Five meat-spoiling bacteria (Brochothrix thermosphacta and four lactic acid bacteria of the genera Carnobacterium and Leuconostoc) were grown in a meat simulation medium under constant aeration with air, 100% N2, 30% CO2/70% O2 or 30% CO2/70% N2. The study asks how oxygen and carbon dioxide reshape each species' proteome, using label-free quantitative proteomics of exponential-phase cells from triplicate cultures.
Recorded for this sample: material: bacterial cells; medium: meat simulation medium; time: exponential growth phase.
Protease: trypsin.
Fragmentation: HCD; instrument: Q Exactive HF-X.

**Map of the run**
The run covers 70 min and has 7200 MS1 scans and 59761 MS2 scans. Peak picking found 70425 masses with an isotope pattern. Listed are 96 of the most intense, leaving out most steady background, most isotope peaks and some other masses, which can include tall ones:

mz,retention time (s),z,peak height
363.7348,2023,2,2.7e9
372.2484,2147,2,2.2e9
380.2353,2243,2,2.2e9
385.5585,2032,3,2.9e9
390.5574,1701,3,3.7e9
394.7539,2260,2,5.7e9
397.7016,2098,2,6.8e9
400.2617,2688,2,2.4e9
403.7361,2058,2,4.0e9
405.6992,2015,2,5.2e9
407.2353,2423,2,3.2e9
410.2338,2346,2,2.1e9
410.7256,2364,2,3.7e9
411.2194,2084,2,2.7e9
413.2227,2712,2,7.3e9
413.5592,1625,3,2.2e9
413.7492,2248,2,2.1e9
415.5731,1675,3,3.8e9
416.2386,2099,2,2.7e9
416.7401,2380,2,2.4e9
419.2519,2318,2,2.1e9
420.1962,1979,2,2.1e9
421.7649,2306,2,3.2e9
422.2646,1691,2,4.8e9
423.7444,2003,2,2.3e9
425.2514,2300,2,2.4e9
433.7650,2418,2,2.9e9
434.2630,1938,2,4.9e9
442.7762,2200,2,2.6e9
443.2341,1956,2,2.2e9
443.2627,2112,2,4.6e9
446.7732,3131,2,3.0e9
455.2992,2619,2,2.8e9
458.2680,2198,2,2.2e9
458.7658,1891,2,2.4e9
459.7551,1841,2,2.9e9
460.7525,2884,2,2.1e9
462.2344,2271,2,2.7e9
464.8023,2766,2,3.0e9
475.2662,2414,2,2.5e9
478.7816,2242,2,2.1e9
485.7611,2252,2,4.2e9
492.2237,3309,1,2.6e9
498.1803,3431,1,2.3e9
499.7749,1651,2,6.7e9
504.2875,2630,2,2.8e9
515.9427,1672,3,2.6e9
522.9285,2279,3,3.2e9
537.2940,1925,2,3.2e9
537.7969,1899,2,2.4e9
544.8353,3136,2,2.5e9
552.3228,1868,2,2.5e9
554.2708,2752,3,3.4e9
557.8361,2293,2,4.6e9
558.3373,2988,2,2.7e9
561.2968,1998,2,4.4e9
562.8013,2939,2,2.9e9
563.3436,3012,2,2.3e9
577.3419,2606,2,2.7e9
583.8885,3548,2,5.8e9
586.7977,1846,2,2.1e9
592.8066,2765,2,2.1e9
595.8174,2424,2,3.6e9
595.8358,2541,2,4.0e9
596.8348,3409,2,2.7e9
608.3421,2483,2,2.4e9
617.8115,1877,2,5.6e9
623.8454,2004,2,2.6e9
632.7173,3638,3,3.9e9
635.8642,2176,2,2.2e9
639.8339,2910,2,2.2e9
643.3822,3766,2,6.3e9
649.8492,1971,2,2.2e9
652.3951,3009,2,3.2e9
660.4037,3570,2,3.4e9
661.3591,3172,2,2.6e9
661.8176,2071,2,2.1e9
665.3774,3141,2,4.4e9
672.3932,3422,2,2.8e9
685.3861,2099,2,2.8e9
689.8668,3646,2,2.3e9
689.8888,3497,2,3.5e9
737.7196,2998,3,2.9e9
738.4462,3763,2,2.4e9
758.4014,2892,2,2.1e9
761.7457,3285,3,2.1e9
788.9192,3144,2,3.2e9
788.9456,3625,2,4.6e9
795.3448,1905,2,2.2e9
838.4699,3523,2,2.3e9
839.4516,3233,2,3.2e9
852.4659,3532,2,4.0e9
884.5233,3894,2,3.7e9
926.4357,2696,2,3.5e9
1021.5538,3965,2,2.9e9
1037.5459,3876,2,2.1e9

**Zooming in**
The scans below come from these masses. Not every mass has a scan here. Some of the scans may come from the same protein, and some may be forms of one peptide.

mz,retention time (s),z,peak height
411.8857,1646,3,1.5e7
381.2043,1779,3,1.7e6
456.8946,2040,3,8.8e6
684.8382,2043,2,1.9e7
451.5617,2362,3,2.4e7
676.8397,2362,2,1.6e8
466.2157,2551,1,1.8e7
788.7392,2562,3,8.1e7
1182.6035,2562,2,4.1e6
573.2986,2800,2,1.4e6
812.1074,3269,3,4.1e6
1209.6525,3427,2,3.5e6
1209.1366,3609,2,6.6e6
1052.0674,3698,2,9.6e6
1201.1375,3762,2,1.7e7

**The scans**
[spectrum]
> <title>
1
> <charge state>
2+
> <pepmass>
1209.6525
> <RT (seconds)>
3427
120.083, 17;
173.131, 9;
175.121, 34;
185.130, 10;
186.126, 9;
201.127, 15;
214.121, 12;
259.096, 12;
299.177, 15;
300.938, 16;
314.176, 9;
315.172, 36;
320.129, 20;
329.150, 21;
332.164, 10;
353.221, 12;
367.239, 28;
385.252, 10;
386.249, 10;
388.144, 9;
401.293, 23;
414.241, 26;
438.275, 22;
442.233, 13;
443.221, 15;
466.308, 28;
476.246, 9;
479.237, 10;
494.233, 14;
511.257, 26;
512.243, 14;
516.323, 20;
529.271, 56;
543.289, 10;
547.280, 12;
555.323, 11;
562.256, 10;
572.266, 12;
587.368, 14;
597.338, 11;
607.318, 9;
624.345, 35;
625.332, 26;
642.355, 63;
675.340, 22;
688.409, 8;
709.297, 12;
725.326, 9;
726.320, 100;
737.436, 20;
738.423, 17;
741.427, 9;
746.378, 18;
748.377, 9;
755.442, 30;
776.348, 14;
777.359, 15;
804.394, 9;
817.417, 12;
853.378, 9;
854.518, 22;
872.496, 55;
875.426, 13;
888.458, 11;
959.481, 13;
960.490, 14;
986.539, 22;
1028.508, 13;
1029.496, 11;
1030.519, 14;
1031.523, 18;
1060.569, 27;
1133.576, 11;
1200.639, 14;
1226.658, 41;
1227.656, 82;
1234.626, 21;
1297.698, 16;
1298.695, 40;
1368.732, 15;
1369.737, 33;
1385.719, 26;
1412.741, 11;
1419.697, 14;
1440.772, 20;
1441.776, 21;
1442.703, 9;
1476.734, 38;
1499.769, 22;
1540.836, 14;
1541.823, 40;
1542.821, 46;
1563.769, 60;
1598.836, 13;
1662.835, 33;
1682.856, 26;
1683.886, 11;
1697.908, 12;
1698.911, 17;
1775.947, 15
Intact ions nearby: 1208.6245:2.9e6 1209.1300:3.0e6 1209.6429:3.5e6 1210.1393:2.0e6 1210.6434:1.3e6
Peptide: SLNVDIIVSGGQTM(+15.99)NPSTADLLR selected as M+1
ID confidence: 90%
Ion assignments:
- 173.13: a2
- 175.12: y1
- 201.13: b2
- 315.17: b3
- 329.15: NVD internal
- 401.29: y3
- 414.24: b4
- 442.23: LNVD internal
- 511.26: b5-H2O
- 512.24: b5-NH3
- 516.32: y4
- 529.27: b5
- 624.35: b6-H2O
- 625.33: b6-NH3
- 642.36: b6
- 688.41: y6
- 737.44: b7-H2O
- 755.44: b7
- 854.52: b8
- 872.50: y8
- 888.46: y17(2+)
- 986.54: y9
- 1133.58: y10
- 1234.63: y11
- 1298.70: y12-CH4SO
- 1412.74: y14-CH4SO
- 1419.70: y13
- 1476.73: y14
- 1499.77: y15-CH4SO
- 1563.77: y15
- 1662.84: y16
Probable second peptide in the scan: AIEEEFGVTAAAPVAAAAAGAAAEEK [z=2] - b2 185.13, b3 314.18, b4 443.22, y4 476.25, y5 547.28, b5 572.27, y7 675.34, y8 746.38, y9 817.42, b8 875.43, y14 1226.66, y15 1297.70, y16 1368.73, b14 1385.72, b17 1598.84

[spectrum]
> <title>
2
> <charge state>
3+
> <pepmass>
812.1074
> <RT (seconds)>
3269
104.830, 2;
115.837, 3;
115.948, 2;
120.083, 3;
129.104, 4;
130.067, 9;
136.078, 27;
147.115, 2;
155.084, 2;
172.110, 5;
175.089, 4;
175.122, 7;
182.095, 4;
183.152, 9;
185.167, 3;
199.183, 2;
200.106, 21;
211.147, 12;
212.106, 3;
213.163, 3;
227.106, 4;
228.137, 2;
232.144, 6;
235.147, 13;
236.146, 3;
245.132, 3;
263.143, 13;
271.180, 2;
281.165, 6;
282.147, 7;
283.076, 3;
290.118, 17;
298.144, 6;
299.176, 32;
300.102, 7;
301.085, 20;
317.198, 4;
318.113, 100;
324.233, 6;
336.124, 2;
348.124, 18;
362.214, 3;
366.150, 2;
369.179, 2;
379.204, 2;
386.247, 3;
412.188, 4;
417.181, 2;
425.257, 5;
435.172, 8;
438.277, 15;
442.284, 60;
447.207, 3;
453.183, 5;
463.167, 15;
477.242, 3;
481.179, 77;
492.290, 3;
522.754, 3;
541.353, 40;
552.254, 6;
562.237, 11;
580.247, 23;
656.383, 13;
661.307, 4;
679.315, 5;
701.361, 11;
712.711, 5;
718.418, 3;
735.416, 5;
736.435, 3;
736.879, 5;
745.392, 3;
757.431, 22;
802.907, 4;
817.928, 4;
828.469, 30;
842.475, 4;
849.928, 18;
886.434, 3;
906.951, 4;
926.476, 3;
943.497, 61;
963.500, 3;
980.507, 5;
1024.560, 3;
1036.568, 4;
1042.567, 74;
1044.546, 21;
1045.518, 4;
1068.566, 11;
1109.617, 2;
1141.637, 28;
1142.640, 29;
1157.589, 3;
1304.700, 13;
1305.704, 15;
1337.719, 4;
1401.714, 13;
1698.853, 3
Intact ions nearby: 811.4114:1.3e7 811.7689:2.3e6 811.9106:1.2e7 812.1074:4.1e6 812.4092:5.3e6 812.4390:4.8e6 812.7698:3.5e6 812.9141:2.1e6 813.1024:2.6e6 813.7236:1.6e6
Peptide: QAVPLLNPEAPFIGTGM(+15.99)EHVAAR
ID confidence: 90%
Ion assignments:
- 120.08: imm(F)
- 172.11: a2
- 175.12: y1
- 182.10: b2-H2O
- 200.11: b2
- 271.18: a3
- 281.17: b3-H2O
- 282.15: b3-NH3
- 299.18: b3
- 317.20: y3
- 379.20: b4-NH3
- 492.29: b5-NH3
- 522.75: y10(2+)
- 701.36: y13(2+)
- 712.71: y20(3+)
- 736.88: y14(2+)
- 817.93: y16-CH4SO(2+)
- 849.93: y16(2+)
- 886.43: y8
- 906.95: y17(2+)
- 963.50: y18(2+)
- 980.51: y10-CH4SO
- 1036.57: y20-CH4SO(2+)
- 1068.57: y20(2+)
- 1157.59: y11
- 1337.72: y13-CH4SO
- 1401.71: y13
- 1698.85: y16

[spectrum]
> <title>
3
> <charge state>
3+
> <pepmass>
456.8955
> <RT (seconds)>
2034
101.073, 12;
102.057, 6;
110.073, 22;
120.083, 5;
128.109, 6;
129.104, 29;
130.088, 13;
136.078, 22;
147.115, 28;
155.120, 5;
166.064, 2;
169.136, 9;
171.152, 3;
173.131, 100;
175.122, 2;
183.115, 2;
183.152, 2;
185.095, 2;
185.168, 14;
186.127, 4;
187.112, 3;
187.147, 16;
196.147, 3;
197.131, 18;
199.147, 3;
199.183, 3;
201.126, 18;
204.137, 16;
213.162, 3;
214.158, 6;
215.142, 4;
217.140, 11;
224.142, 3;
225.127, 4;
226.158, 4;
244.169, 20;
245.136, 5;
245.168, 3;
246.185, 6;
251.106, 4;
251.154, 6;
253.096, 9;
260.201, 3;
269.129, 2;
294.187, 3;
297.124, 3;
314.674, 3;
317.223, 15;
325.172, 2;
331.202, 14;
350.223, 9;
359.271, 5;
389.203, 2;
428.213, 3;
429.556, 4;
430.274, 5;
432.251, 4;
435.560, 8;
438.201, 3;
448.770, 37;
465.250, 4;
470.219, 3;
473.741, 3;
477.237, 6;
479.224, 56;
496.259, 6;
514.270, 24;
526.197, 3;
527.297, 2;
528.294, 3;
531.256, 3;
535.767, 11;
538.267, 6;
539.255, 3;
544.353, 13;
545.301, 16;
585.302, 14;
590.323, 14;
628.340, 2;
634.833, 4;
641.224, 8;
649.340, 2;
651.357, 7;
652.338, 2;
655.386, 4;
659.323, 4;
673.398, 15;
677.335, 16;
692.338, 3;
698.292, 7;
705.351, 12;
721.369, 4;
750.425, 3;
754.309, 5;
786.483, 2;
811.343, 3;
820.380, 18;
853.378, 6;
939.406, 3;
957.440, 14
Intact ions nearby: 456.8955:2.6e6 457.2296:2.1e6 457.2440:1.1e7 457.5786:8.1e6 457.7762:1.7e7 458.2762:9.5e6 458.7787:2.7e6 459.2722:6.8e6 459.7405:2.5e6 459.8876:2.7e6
Peptide: ERLDYM(+15.99)DVSPK
ID confidence: 99%
Ion assignments:
- 102.06: a1
- 129.10: y1-H2O
- 130.09: y1-NH3
- 136.08: imm(Y)
- 147.12: y1
- 226.16: y2-H2O
- 244.17: y2
- 269.13: b2-NH3
- 331.20: y3
- 430.27: y4
- 435.56: precursor-CH4SO(3+)
- 496.26: b4-H2O
- 514.27: b4
- 545.30: y5
- 628.34: y6-CH4SO
- 649.34: a5
- 659.32: b5-H2O
- 677.34: b5
- 692.34: y6
- 939.41: b7
Probable second peptide in the scan: QLEGQLVK [z=2] - y2 246.19, y3 359.27, y5 544.35, y6 673.40, y7 786.48

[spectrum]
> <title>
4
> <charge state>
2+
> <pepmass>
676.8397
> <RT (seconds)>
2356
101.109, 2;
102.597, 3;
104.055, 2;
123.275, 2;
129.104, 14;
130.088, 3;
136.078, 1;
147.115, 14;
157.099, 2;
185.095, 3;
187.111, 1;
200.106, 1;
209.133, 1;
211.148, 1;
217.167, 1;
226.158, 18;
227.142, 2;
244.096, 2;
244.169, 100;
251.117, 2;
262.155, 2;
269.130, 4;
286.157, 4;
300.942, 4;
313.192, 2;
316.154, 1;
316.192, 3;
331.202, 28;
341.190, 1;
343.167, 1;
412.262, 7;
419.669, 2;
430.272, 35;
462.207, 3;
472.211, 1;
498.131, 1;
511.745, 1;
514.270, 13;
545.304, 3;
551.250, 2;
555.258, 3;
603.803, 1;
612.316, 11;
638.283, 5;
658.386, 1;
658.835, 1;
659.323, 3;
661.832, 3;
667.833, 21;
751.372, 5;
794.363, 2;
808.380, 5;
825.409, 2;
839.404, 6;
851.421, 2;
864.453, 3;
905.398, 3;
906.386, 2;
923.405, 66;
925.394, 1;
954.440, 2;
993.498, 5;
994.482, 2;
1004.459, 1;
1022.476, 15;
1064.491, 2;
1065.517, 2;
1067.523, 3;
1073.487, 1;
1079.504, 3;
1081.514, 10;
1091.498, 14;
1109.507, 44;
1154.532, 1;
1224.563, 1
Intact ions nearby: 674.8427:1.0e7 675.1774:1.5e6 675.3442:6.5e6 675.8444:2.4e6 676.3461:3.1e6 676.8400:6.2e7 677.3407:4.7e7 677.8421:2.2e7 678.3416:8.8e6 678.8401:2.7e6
Relative to scan 3, this peptide measures about 16.00 Da lighter. The peaks in common include scan 3's b4, y1, y2, y3, y4 and y5. Moved by the same mass: that scan's b7 to 923.41.
Peptide: ERLDYMDVSPK
ID confidence: 99%
Ion assignments:
- 101.11: imm(K)
- 104.06: imm(M)
- 129.10: y1-H2O
- 130.09: y1-NH3
- 136.08: imm(Y)
- 147.12: y1
- 157.10: SP-CO internal
- 185.10: SP internal
- 187.11: VS internal
- 226.16: y2-H2O
- 227.14: y2-NH3
- 244.17: y2
- 269.13: b2-NH3
- 286.16: b2
- 313.19: y3-H2O
- 331.20: y3
- 412.26: y4-H2O
- 430.27: y4
- 462.21: b7(2+)
- 511.75: b8(2+)
- 514.27: b4
- 545.30: y5
- 555.26: b9(2+)
- 603.80: y10-NH3(2+)
- 612.32: y10(2+)
- 659.32: b5-H2O
- 667.83: precursor-H2O(2+)
- 808.38: b6
- 839.40: y7
- 905.40: b7-H2O
- 906.39: b7-NH3
- 923.41: b7
- 954.44: y8
- 994.48: a8
- 1004.46: b8-H2O
- 1022.48: b8
- 1067.52: y9
- 1081.51: a9
- 1091.50: b9-H2O
- 1109.51: b9
Probable second peptide in the scan: SSSVELLSSSDSR [z=2] - y2 262.16, y5 551.25, y6 638.28, y7 751.37, y8 864.45, y9 993.50

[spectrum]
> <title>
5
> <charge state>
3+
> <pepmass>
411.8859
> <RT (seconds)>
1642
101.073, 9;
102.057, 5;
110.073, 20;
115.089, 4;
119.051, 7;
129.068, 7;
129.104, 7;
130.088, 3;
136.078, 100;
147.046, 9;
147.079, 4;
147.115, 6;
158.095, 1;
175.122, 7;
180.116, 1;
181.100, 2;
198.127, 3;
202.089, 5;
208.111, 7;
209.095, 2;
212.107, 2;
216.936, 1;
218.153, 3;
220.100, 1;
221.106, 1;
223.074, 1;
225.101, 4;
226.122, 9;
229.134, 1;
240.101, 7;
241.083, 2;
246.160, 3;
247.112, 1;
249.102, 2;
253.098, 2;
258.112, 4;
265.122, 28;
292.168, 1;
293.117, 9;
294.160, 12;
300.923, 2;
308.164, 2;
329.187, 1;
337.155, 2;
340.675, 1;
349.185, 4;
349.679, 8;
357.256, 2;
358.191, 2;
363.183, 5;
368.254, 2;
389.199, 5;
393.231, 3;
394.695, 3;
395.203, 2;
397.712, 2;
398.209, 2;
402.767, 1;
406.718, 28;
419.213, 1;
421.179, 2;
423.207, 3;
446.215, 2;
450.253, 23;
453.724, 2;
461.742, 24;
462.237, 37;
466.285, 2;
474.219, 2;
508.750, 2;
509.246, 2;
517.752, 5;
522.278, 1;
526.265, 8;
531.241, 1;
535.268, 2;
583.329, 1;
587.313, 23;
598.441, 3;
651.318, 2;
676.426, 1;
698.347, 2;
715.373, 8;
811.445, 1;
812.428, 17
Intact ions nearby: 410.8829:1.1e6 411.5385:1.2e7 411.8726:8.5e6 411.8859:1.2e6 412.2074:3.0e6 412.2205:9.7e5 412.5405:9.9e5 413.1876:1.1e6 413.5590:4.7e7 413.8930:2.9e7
Peptide: HDGIVEHVEAK
ID confidence: 90%
Ion assignments:
- 102.06: imm(E)
- 110.07: imm(H)
- 129.10: y1-H2O
- 130.09: y1-NH3
- 147.12: y1
- 212.11: b4(2+)
- 218.15: y2
- 225.10: a2
- 253.10: b2
- 292.17: y5(2+)
- 329.19: y3-H2O
- 394.70: b7(2+)
- 397.71: y7-NH3(2+)
- 423.21: b4
- 508.75: b9(2+)
- 522.28: b5
- 535.27: b10-H2O(2+)
- 583.33: y5
- 651.32: b6
- 811.45: y7
Probable second peptide in the scan: YEQPQHGFAR [z=3] - y1 175.12, y2 246.16, b2 293.12, y3 393.23, b3 421.18, y4 450.25, y5 587.31, y6 715.37, y7 812.43

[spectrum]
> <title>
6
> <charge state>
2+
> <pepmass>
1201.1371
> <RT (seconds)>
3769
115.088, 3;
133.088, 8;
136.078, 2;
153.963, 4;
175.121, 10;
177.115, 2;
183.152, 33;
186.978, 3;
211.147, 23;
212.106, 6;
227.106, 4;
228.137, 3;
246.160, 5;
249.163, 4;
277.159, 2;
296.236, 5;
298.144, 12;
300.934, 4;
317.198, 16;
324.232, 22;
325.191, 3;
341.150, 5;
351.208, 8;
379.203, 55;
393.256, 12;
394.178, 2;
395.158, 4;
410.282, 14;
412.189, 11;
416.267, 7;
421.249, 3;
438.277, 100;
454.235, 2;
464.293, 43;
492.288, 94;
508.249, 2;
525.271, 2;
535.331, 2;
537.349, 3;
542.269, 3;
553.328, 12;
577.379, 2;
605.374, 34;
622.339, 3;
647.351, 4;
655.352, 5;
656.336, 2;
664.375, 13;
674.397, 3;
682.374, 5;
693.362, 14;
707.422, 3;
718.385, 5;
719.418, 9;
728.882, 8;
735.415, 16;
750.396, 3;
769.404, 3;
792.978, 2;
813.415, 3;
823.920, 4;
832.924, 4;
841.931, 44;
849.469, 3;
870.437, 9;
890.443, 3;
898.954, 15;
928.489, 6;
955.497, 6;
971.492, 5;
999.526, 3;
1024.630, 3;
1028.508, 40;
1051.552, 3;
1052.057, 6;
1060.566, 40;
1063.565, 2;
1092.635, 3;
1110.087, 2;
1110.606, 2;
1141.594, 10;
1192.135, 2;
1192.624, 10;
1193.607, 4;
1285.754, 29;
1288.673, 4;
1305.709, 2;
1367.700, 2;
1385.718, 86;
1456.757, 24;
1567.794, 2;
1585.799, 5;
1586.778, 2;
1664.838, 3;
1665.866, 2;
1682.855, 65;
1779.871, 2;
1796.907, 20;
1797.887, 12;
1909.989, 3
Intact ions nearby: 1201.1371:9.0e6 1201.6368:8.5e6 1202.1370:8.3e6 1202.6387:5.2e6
Peptide: (-17.03)-QAVPLLNPEAPFIGTGMEHVAAR
ID confidence: 99%
Ion assignments:
- 175.12: y1
- 183.15: PL-CO internal
- 211.15: PL internal
- 212.11: NP internal
- 227.11: PE internal
- 228.14: LN internal
- 246.16: y2
- 298.14: PEA internal
- 317.20: y3
- 324.23: PLL internal
- 325.19: LNP internal
- 341.15: NPE internal
- 351.21: a4
- 379.20: b4
- 412.19: NPEA internal
- 416.27: y4
- 438.28: PLLN internal
- 454.24: LNPE internal
- 464.29: a5
- 492.29: b5
- 535.33: PLLNP internal
- 542.27: PEAPF internal
- 553.33: y5
- 577.38: a6
- 605.37: b6
- 655.35: PEAPFI internal
- 664.38: PLLNPE internal
- 682.37: y6
- 693.36: y13(2+)
- 719.42: b7
- 728.88: y14(2+)
- 813.42: y7
- 832.92: y16-H2O(2+)
- 841.93: y16(2+)
- 870.44: y8
- 890.44: y17-NH3(2+)
- 898.95: y17(2+)
- 928.49: b9-NH3
- 955.50: y18(2+)
- 971.49: y9
- 999.53: b10-NH3
- 1028.51: y10
- 1051.55: y20-H2O(2+)
- 1052.06: y20-NH3(2+)
- 1060.57: y20(2+)
- 1141.59: y11
- 1192.14: precursor-H2O(2+)
- 1192.62: precursor-NH3(2+)
- 1288.67: y12
- 1367.70: y13-H2O
- 1385.72: y13
- 1456.76: y14
- 1567.79: y15-H2O
- 1585.80: y15
- 1664.84: y16-H2O
- 1682.86: y16
- 1779.87: y17-NH3
- 1796.91: y17
- 1909.99: y18

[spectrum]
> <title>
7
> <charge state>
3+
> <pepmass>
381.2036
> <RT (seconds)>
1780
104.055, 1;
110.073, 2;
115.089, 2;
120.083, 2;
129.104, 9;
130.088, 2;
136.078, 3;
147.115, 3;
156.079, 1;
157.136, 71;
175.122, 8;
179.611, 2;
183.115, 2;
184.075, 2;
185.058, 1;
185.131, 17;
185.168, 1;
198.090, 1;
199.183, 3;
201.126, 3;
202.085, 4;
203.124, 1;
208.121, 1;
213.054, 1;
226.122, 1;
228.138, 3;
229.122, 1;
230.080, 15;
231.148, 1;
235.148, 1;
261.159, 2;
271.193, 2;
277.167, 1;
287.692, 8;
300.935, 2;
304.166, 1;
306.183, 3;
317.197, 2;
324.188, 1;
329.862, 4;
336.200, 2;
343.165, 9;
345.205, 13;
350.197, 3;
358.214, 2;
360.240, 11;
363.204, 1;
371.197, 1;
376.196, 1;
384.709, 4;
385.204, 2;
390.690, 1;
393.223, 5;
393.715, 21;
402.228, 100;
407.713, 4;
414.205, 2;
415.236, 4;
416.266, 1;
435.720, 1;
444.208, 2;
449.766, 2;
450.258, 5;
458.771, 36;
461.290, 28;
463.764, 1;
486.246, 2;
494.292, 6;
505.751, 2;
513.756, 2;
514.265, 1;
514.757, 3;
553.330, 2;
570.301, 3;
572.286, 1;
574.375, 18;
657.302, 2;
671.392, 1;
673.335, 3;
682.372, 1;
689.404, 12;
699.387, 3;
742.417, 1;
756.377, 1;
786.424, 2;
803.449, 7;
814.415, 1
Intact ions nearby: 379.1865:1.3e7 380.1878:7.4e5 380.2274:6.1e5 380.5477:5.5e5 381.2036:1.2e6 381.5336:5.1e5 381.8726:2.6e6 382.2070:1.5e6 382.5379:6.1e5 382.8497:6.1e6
Compared with scan 6, this peptide measures about 1259.67 Da lighter. Shared peaks include scan 6's y1, y3, y4, y5 and y6.
Peptide: IGTGMEHVAAR
ID confidence: 90%
Ion assignments:
- 104.06: imm(M)
- 110.07: imm(H)
- 175.12: y1
- 277.17: y5(2+)
- 317.20: y3
- 416.27: y4
- 435.72: y8(2+)
- 486.25: y9(2+)
- 505.75: y10-H2O(2+)
- 514.76: y10(2+)
- 553.33: y5
- 682.37: y6

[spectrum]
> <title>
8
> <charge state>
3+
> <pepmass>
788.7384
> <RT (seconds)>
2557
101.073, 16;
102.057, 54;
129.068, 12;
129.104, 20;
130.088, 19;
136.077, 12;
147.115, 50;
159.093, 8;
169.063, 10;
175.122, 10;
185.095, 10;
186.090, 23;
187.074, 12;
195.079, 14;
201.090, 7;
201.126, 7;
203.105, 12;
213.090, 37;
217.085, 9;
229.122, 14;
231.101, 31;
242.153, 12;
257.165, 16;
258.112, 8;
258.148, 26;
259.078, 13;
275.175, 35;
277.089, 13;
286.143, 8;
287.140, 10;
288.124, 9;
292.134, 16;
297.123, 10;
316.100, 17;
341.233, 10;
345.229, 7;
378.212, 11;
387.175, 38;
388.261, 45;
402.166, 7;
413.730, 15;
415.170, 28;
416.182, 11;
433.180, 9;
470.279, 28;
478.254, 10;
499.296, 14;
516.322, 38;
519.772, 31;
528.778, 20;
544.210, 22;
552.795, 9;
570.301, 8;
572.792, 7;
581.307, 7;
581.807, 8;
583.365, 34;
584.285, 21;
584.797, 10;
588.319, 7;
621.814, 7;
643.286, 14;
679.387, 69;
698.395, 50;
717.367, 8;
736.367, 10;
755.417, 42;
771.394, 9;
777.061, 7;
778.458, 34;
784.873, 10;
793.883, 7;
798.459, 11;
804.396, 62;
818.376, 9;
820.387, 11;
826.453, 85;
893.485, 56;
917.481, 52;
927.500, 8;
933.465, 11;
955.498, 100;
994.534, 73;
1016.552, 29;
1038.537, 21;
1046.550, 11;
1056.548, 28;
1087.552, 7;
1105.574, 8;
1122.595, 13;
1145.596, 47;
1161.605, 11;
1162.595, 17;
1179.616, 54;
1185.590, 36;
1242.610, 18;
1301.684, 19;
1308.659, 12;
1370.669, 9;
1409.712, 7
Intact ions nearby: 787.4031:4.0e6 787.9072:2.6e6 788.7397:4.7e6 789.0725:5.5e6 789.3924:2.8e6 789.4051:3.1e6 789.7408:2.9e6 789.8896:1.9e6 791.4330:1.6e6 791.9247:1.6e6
Peptide: RIAEIDGAETEGQTDVYQLQK
ID confidence: 99%
Ion assignments:
- 101.07: imm(Q)
- 102.06: imm(E)
- 129.07: GA internal
- 129.10: y1-H2O
- 130.09: y1-NH3
- 136.08: imm(Y)
- 147.12: y1
- 169.06: EG-H2O internal
- 186.09: GQ internal
- 187.07: EG internal
- 201.09: AE internal
- 201.13: ID-CO internal
- 203.11: ET-CO internal
- 213.09: ET-H2O internal
- 217.09: TD internal
- 229.12: ID internal
- 231.10: ET internal
- 242.15: QL internal
- 257.17: y2-H2O
- 258.11: GAE internal
- 258.15: y2-NH3
- 275.18: y2
- 286.14: IDG internal
- 287.14: GQT internal
- 288.12: TEG internal
- 292.13: YQ internal
- 341.23: b3
- 378.21: b7(2+)
- 388.26: y3
- 402.17: GQTD internal
- 413.73: b8(2+)
- 416.18: TEGQ internal
- 470.28: b4
- 478.25: b9(2+)
- 499.30: y4-NH3
- 516.32: y4
- 519.77: b10-H2O(2+)
- 528.78: b10(2+)
- 552.80: y9-H2O(2+)
- 581.31: y10-H2O(2+)
- 581.81: y10-H2O(2+) M+1
- 583.37: b5
- 621.81: b12(2+)
- 679.39: y5
- 698.40: b6
- 736.37: b14(2+)
- 755.42: b7
- 778.46: y6
- 784.87: b15-H2O(2+)
- 793.88: b15(2+)
- 798.46: a8
- 826.45: b8
- 893.49: y7
- 927.50: a9
- 955.50: b9
- 994.53: y8
- 1038.54: b10-H2O
- 1056.55: b10
- 1105.57: y9-NH3
- 1122.60: y9
- 1161.61: y10-H2O
- 1162.60: y10-NH3
- 1179.62: y10
- 1185.59: b11
- 1242.61: b12
- 1308.66: y11
- 1370.67: b13
- 1409.71: y12

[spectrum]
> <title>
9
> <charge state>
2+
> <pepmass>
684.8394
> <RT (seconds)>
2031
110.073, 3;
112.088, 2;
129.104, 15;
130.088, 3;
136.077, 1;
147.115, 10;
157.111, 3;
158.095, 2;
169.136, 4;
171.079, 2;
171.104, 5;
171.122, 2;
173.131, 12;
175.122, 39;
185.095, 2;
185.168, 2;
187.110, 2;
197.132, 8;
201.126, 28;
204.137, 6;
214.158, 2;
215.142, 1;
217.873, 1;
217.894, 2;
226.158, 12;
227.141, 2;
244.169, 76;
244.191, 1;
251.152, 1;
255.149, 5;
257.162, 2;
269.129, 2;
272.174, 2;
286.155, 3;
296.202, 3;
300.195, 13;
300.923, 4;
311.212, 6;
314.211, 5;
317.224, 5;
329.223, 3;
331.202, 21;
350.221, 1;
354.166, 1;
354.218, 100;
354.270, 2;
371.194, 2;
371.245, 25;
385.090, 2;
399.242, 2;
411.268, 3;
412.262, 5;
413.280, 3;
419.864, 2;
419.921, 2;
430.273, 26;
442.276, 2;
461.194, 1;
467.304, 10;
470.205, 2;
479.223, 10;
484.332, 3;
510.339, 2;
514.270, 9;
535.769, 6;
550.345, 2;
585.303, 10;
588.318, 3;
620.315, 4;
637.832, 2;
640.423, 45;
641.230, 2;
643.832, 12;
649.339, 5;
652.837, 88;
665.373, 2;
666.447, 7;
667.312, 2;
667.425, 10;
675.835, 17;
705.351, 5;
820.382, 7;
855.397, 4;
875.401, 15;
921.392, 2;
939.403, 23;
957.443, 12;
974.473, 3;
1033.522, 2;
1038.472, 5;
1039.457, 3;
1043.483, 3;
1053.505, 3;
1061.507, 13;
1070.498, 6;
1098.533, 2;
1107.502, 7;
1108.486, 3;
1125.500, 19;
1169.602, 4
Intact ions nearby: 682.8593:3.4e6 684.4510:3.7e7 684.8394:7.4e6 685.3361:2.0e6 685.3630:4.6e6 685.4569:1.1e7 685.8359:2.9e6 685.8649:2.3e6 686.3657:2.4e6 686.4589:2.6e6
The same neutral mass as scan 3, at another charge and at about the same time. Recurring here: that scan's b4, b7, y1, y2, y3 and y4.
Peptide: ERLDYM(+15.99)DVSPK
ID confidence: 99%
Ion assignments:
- 112.09: imm(R-NH3)
- 129.10: y1-H2O
- 130.09: y1-NH3
- 136.08: imm(Y)
- 147.12: y1
- 226.16: y2-H2O
- 227.14: y2-NH3
- 244.17: y2
- 269.13: b2-NH3
- 286.16: b2
- 331.20: y3
- 371.25: a3
- 399.24: b3
- 412.26: y4-H2O
- 430.27: y4
- 470.21: b7(2+)
- 514.27: b4
- 588.32: y10-CH4SO(2+)
- 620.32: y10(2+)
- 652.84: precursor-CH4SO(2+)
- 675.84: precursor-H2O(2+)
- 855.40: y7
- 875.40: b7-CH4SO
- 921.39: b7-H2O
- 939.40: b7
- 974.47: b8-CH4SO
- 1038.47: b8
- 1061.51: b9-CH4SO
- 1107.50: b9-H2O
- 1108.49: b9-NH3
- 1125.50: b9

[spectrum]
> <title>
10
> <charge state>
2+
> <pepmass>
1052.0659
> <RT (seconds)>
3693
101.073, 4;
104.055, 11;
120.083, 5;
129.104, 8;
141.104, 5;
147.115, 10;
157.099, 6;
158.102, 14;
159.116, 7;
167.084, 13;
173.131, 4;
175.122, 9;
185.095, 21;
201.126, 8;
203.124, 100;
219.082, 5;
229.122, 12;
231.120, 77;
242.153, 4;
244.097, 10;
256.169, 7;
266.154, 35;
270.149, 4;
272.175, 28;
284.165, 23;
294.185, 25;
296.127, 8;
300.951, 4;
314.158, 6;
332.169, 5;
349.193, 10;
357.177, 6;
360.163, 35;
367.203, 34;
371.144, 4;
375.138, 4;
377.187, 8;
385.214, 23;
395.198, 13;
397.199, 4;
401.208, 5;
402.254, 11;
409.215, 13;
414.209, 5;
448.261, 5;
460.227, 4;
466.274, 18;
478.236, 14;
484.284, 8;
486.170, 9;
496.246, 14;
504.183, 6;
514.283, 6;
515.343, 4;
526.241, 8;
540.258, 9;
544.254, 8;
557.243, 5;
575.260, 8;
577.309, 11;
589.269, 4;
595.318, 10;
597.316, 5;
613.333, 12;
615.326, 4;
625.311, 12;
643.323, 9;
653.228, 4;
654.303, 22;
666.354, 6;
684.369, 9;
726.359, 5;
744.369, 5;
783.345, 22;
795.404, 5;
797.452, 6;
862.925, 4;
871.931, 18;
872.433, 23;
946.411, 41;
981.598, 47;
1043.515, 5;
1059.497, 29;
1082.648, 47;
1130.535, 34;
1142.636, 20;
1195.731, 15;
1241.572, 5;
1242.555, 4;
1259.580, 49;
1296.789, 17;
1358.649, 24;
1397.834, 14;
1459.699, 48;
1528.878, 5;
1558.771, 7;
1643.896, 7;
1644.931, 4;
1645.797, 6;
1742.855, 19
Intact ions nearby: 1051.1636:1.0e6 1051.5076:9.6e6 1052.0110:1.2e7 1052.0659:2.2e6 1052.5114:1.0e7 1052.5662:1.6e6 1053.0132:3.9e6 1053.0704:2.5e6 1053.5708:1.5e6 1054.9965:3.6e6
Peptide: MSIQDMTTITPQQLINIR
ID confidence: 90%
Ion assignments:
- 101.07: imm(Q)
- 104.06: imm(M)
- 175.12: y1
- 219.08: b2
- 314.16: b3-H2O
- 332.17: b3
- 402.25: y3
- 460.23: b4
- 515.34: y4
- 557.24: b5-H2O
- 575.26: b5
- 981.60: y8
- 1082.65: y9
- 1195.73: y10
- 1296.79: y11
- 1397.83: y12
- 1528.88: y13
- 1643.90: y14

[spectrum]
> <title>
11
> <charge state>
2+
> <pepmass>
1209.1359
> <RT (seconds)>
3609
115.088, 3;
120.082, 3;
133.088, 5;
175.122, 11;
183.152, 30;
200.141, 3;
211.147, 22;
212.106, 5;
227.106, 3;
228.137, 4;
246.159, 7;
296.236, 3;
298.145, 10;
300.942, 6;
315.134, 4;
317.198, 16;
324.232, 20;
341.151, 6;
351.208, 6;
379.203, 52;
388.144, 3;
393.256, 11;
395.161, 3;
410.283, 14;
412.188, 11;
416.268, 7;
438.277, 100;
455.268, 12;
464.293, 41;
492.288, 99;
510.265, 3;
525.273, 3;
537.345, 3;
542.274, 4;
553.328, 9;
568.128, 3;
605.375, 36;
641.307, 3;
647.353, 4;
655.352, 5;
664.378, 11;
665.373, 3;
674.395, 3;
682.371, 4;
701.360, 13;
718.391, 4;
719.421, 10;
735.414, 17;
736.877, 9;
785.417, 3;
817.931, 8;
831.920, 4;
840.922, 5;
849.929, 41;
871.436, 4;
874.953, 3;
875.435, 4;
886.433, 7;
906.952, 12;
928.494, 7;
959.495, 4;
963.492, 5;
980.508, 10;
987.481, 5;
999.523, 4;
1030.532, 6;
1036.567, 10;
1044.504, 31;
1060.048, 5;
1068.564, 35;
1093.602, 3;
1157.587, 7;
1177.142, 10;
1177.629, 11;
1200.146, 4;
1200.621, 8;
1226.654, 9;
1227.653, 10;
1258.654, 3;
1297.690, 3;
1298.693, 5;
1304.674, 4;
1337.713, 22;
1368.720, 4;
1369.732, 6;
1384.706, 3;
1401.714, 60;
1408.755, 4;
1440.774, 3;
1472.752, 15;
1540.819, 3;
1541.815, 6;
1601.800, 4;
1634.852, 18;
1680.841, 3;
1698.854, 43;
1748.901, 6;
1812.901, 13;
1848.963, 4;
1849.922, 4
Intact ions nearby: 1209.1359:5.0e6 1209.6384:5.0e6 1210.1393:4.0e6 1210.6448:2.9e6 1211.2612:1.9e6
Against scan 6, this peptide measures about 16.00 Da heavier. Recurring here: that scan's b6, b7, y1, y2, y3, y4, y5 and y6. Moved by the same mass: scan 6's y8 to 886.43, y9 to 987.48, y10 to 1044.50, y11 to 1157.59, y13 to 1401.71.
Peptide: (-17.03)-QAVPLLNPEAPFIGTGM(+15.99)EHVAAR
ID confidence: 99%
Ion assignments:
- 120.08: imm(F)
- 175.12: y1
- 183.15: PL-CO internal
- 200.14: LN-CO internal
- 211.15: PL internal
- 212.11: NP internal
- 227.11: PE internal
- 228.14: LN internal
- 246.16: y2
- 298.15: PEA internal
- 317.20: y3
- 324.23: PLL internal
- 341.15: NPE internal
- 351.21: a4
- 379.20: b4
- 412.19: NPEA internal
- 416.27: y4
- 438.28: PLLN internal
- 464.29: a5
- 492.29: b5
- 553.33: y5
- 605.38: b6
- 655.35: PEAPFI internal
- 664.38: PLLNPE internal
- 682.37: y6
- 701.36: y13(2+)
- 719.42: b7
- 736.88: y14(2+)
- 817.93: y16-CH4SO(2+)
- 840.92: y16-H2O(2+)
- 849.93: y16(2+)
- 874.95: y17-CH4SO(2+)
- 886.43: y8
- 906.95: y17(2+)
- 928.49: b9-NH3
- 963.49: y18(2+)
- 980.51: y10-CH4SO
- 987.48: y9
- 999.52: b10-NH3
- 1036.57: y20-CH4SO(2+)
- 1044.50: y10
- 1060.05: y20-NH3(2+)
- 1068.56: y20(2+)
- 1157.59: y11
- 1177.14: precursor-CH4SO(2+)
- 1200.62: precursor-NH3(2+)
- 1337.71: y13-CH4SO
- 1401.71: y13
- 1408.76: y14-CH4SO
- 1472.75: y14
- 1601.80: y15
- 1634.85: y16-CH4SO
- 1680.84: y16-H2O
- 1698.85: y16
- 1748.90: y17-CH4SO
- 1812.90: y17

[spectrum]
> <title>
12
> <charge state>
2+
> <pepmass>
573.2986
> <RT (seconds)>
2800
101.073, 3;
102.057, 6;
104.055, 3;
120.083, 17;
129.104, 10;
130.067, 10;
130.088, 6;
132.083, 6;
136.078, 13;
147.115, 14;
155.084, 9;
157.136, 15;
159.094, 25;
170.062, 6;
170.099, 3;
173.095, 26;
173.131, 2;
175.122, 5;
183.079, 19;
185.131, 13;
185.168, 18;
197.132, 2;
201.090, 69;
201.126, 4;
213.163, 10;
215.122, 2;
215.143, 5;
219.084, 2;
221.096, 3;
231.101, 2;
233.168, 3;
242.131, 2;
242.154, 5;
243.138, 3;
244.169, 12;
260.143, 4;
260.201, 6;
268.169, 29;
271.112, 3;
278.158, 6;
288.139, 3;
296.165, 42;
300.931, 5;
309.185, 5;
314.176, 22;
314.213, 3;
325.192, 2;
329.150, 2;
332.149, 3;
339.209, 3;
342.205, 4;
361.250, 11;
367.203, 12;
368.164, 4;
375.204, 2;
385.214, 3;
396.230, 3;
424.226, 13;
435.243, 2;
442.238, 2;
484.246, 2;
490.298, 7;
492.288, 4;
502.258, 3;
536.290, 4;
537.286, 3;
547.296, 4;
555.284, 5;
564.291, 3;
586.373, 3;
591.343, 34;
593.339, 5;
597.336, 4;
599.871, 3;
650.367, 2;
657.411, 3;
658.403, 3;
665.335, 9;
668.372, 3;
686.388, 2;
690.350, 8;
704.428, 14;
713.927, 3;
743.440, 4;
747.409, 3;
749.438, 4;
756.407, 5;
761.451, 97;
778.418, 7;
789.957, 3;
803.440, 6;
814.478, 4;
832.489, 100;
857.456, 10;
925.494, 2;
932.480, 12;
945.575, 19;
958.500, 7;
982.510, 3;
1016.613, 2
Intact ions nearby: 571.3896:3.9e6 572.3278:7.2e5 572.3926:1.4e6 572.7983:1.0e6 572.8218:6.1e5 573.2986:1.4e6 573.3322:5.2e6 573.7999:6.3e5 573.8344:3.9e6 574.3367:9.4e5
Peptide: YGFIETPYR
ID confidence: 90%
Other candidates: WTTYTTLMK selected as M+1 (5%)
The evidence is split between these peptides.
Ion assignments (first sequence):
- 102.06: imm(E)
- 120.08: imm(F)
- 136.08: imm(Y)
- 175.12: y1
- 221.10: b2
- 368.16: b3
- 435.24: y3
- 536.29: y4
- 564.29: precursor-H2O(2+)
- 665.34: y5
- 778.42: y6
- 925.49: y7
- 982.51: y8
Probable second peptide in the scan: EAIAGLTETLK [z=2] - y1 147.12, b2 201.09, y2 260.20, b3 314.18, y3 361.25, b4 385.21, b5 442.24, y5 591.34, y6 704.43, y7 761.45, y8 832.49, y9 945.58, y10 1016.61

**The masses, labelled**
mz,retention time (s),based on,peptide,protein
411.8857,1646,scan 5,HDGIVEHVEAK,rpoB
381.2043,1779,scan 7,IGTGMEHVAAR,rpoB
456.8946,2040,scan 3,ERLDYM(+15.99)DVSPK,rpoB
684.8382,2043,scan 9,ERLDYM(+15.99)DVSPK,rpoB
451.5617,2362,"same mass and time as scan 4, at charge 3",ERLDYMDVSPK,rpoB
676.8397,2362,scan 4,ERLDYMDVSPK,rpoB
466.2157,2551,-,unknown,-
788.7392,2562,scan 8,RIAEIDGAETEGQTDVYQLQK,rpoB
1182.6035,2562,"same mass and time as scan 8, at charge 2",RIAEIDGAETEGQTDVYQLQK,rpoB
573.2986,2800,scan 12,YGFIETPYR,rpoB
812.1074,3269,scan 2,QAVPLLNPEAPFIGTGM(+15.99)EHVAAR,rpoB
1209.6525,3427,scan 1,SLNVDIIVSGGQTM(+15.99)NPSTADLLR selected as M+1,yloV
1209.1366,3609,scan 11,(-17.03)-QAVPLLNPEAPFIGTGM(+15.99)EHVAAR,rpoB
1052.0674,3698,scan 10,MSIQDMTTITPQQLINIR,rpoB
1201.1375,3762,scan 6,(-17.03)-QAVPLLNPEAPFIGTGMEHVAAR,rpoB

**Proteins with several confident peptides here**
- Scans 2, 3, 4, 5, 6, 7, 8, 9, 10, 11 and 12: 7 peptides of DNA-directed RNA polymerase subunit beta (rpoB, A0A1D2JV75). These scans cover residues 433-450, 538-546, 604-614, 644-666, 676-686 and 692-712 of its 1186 residues.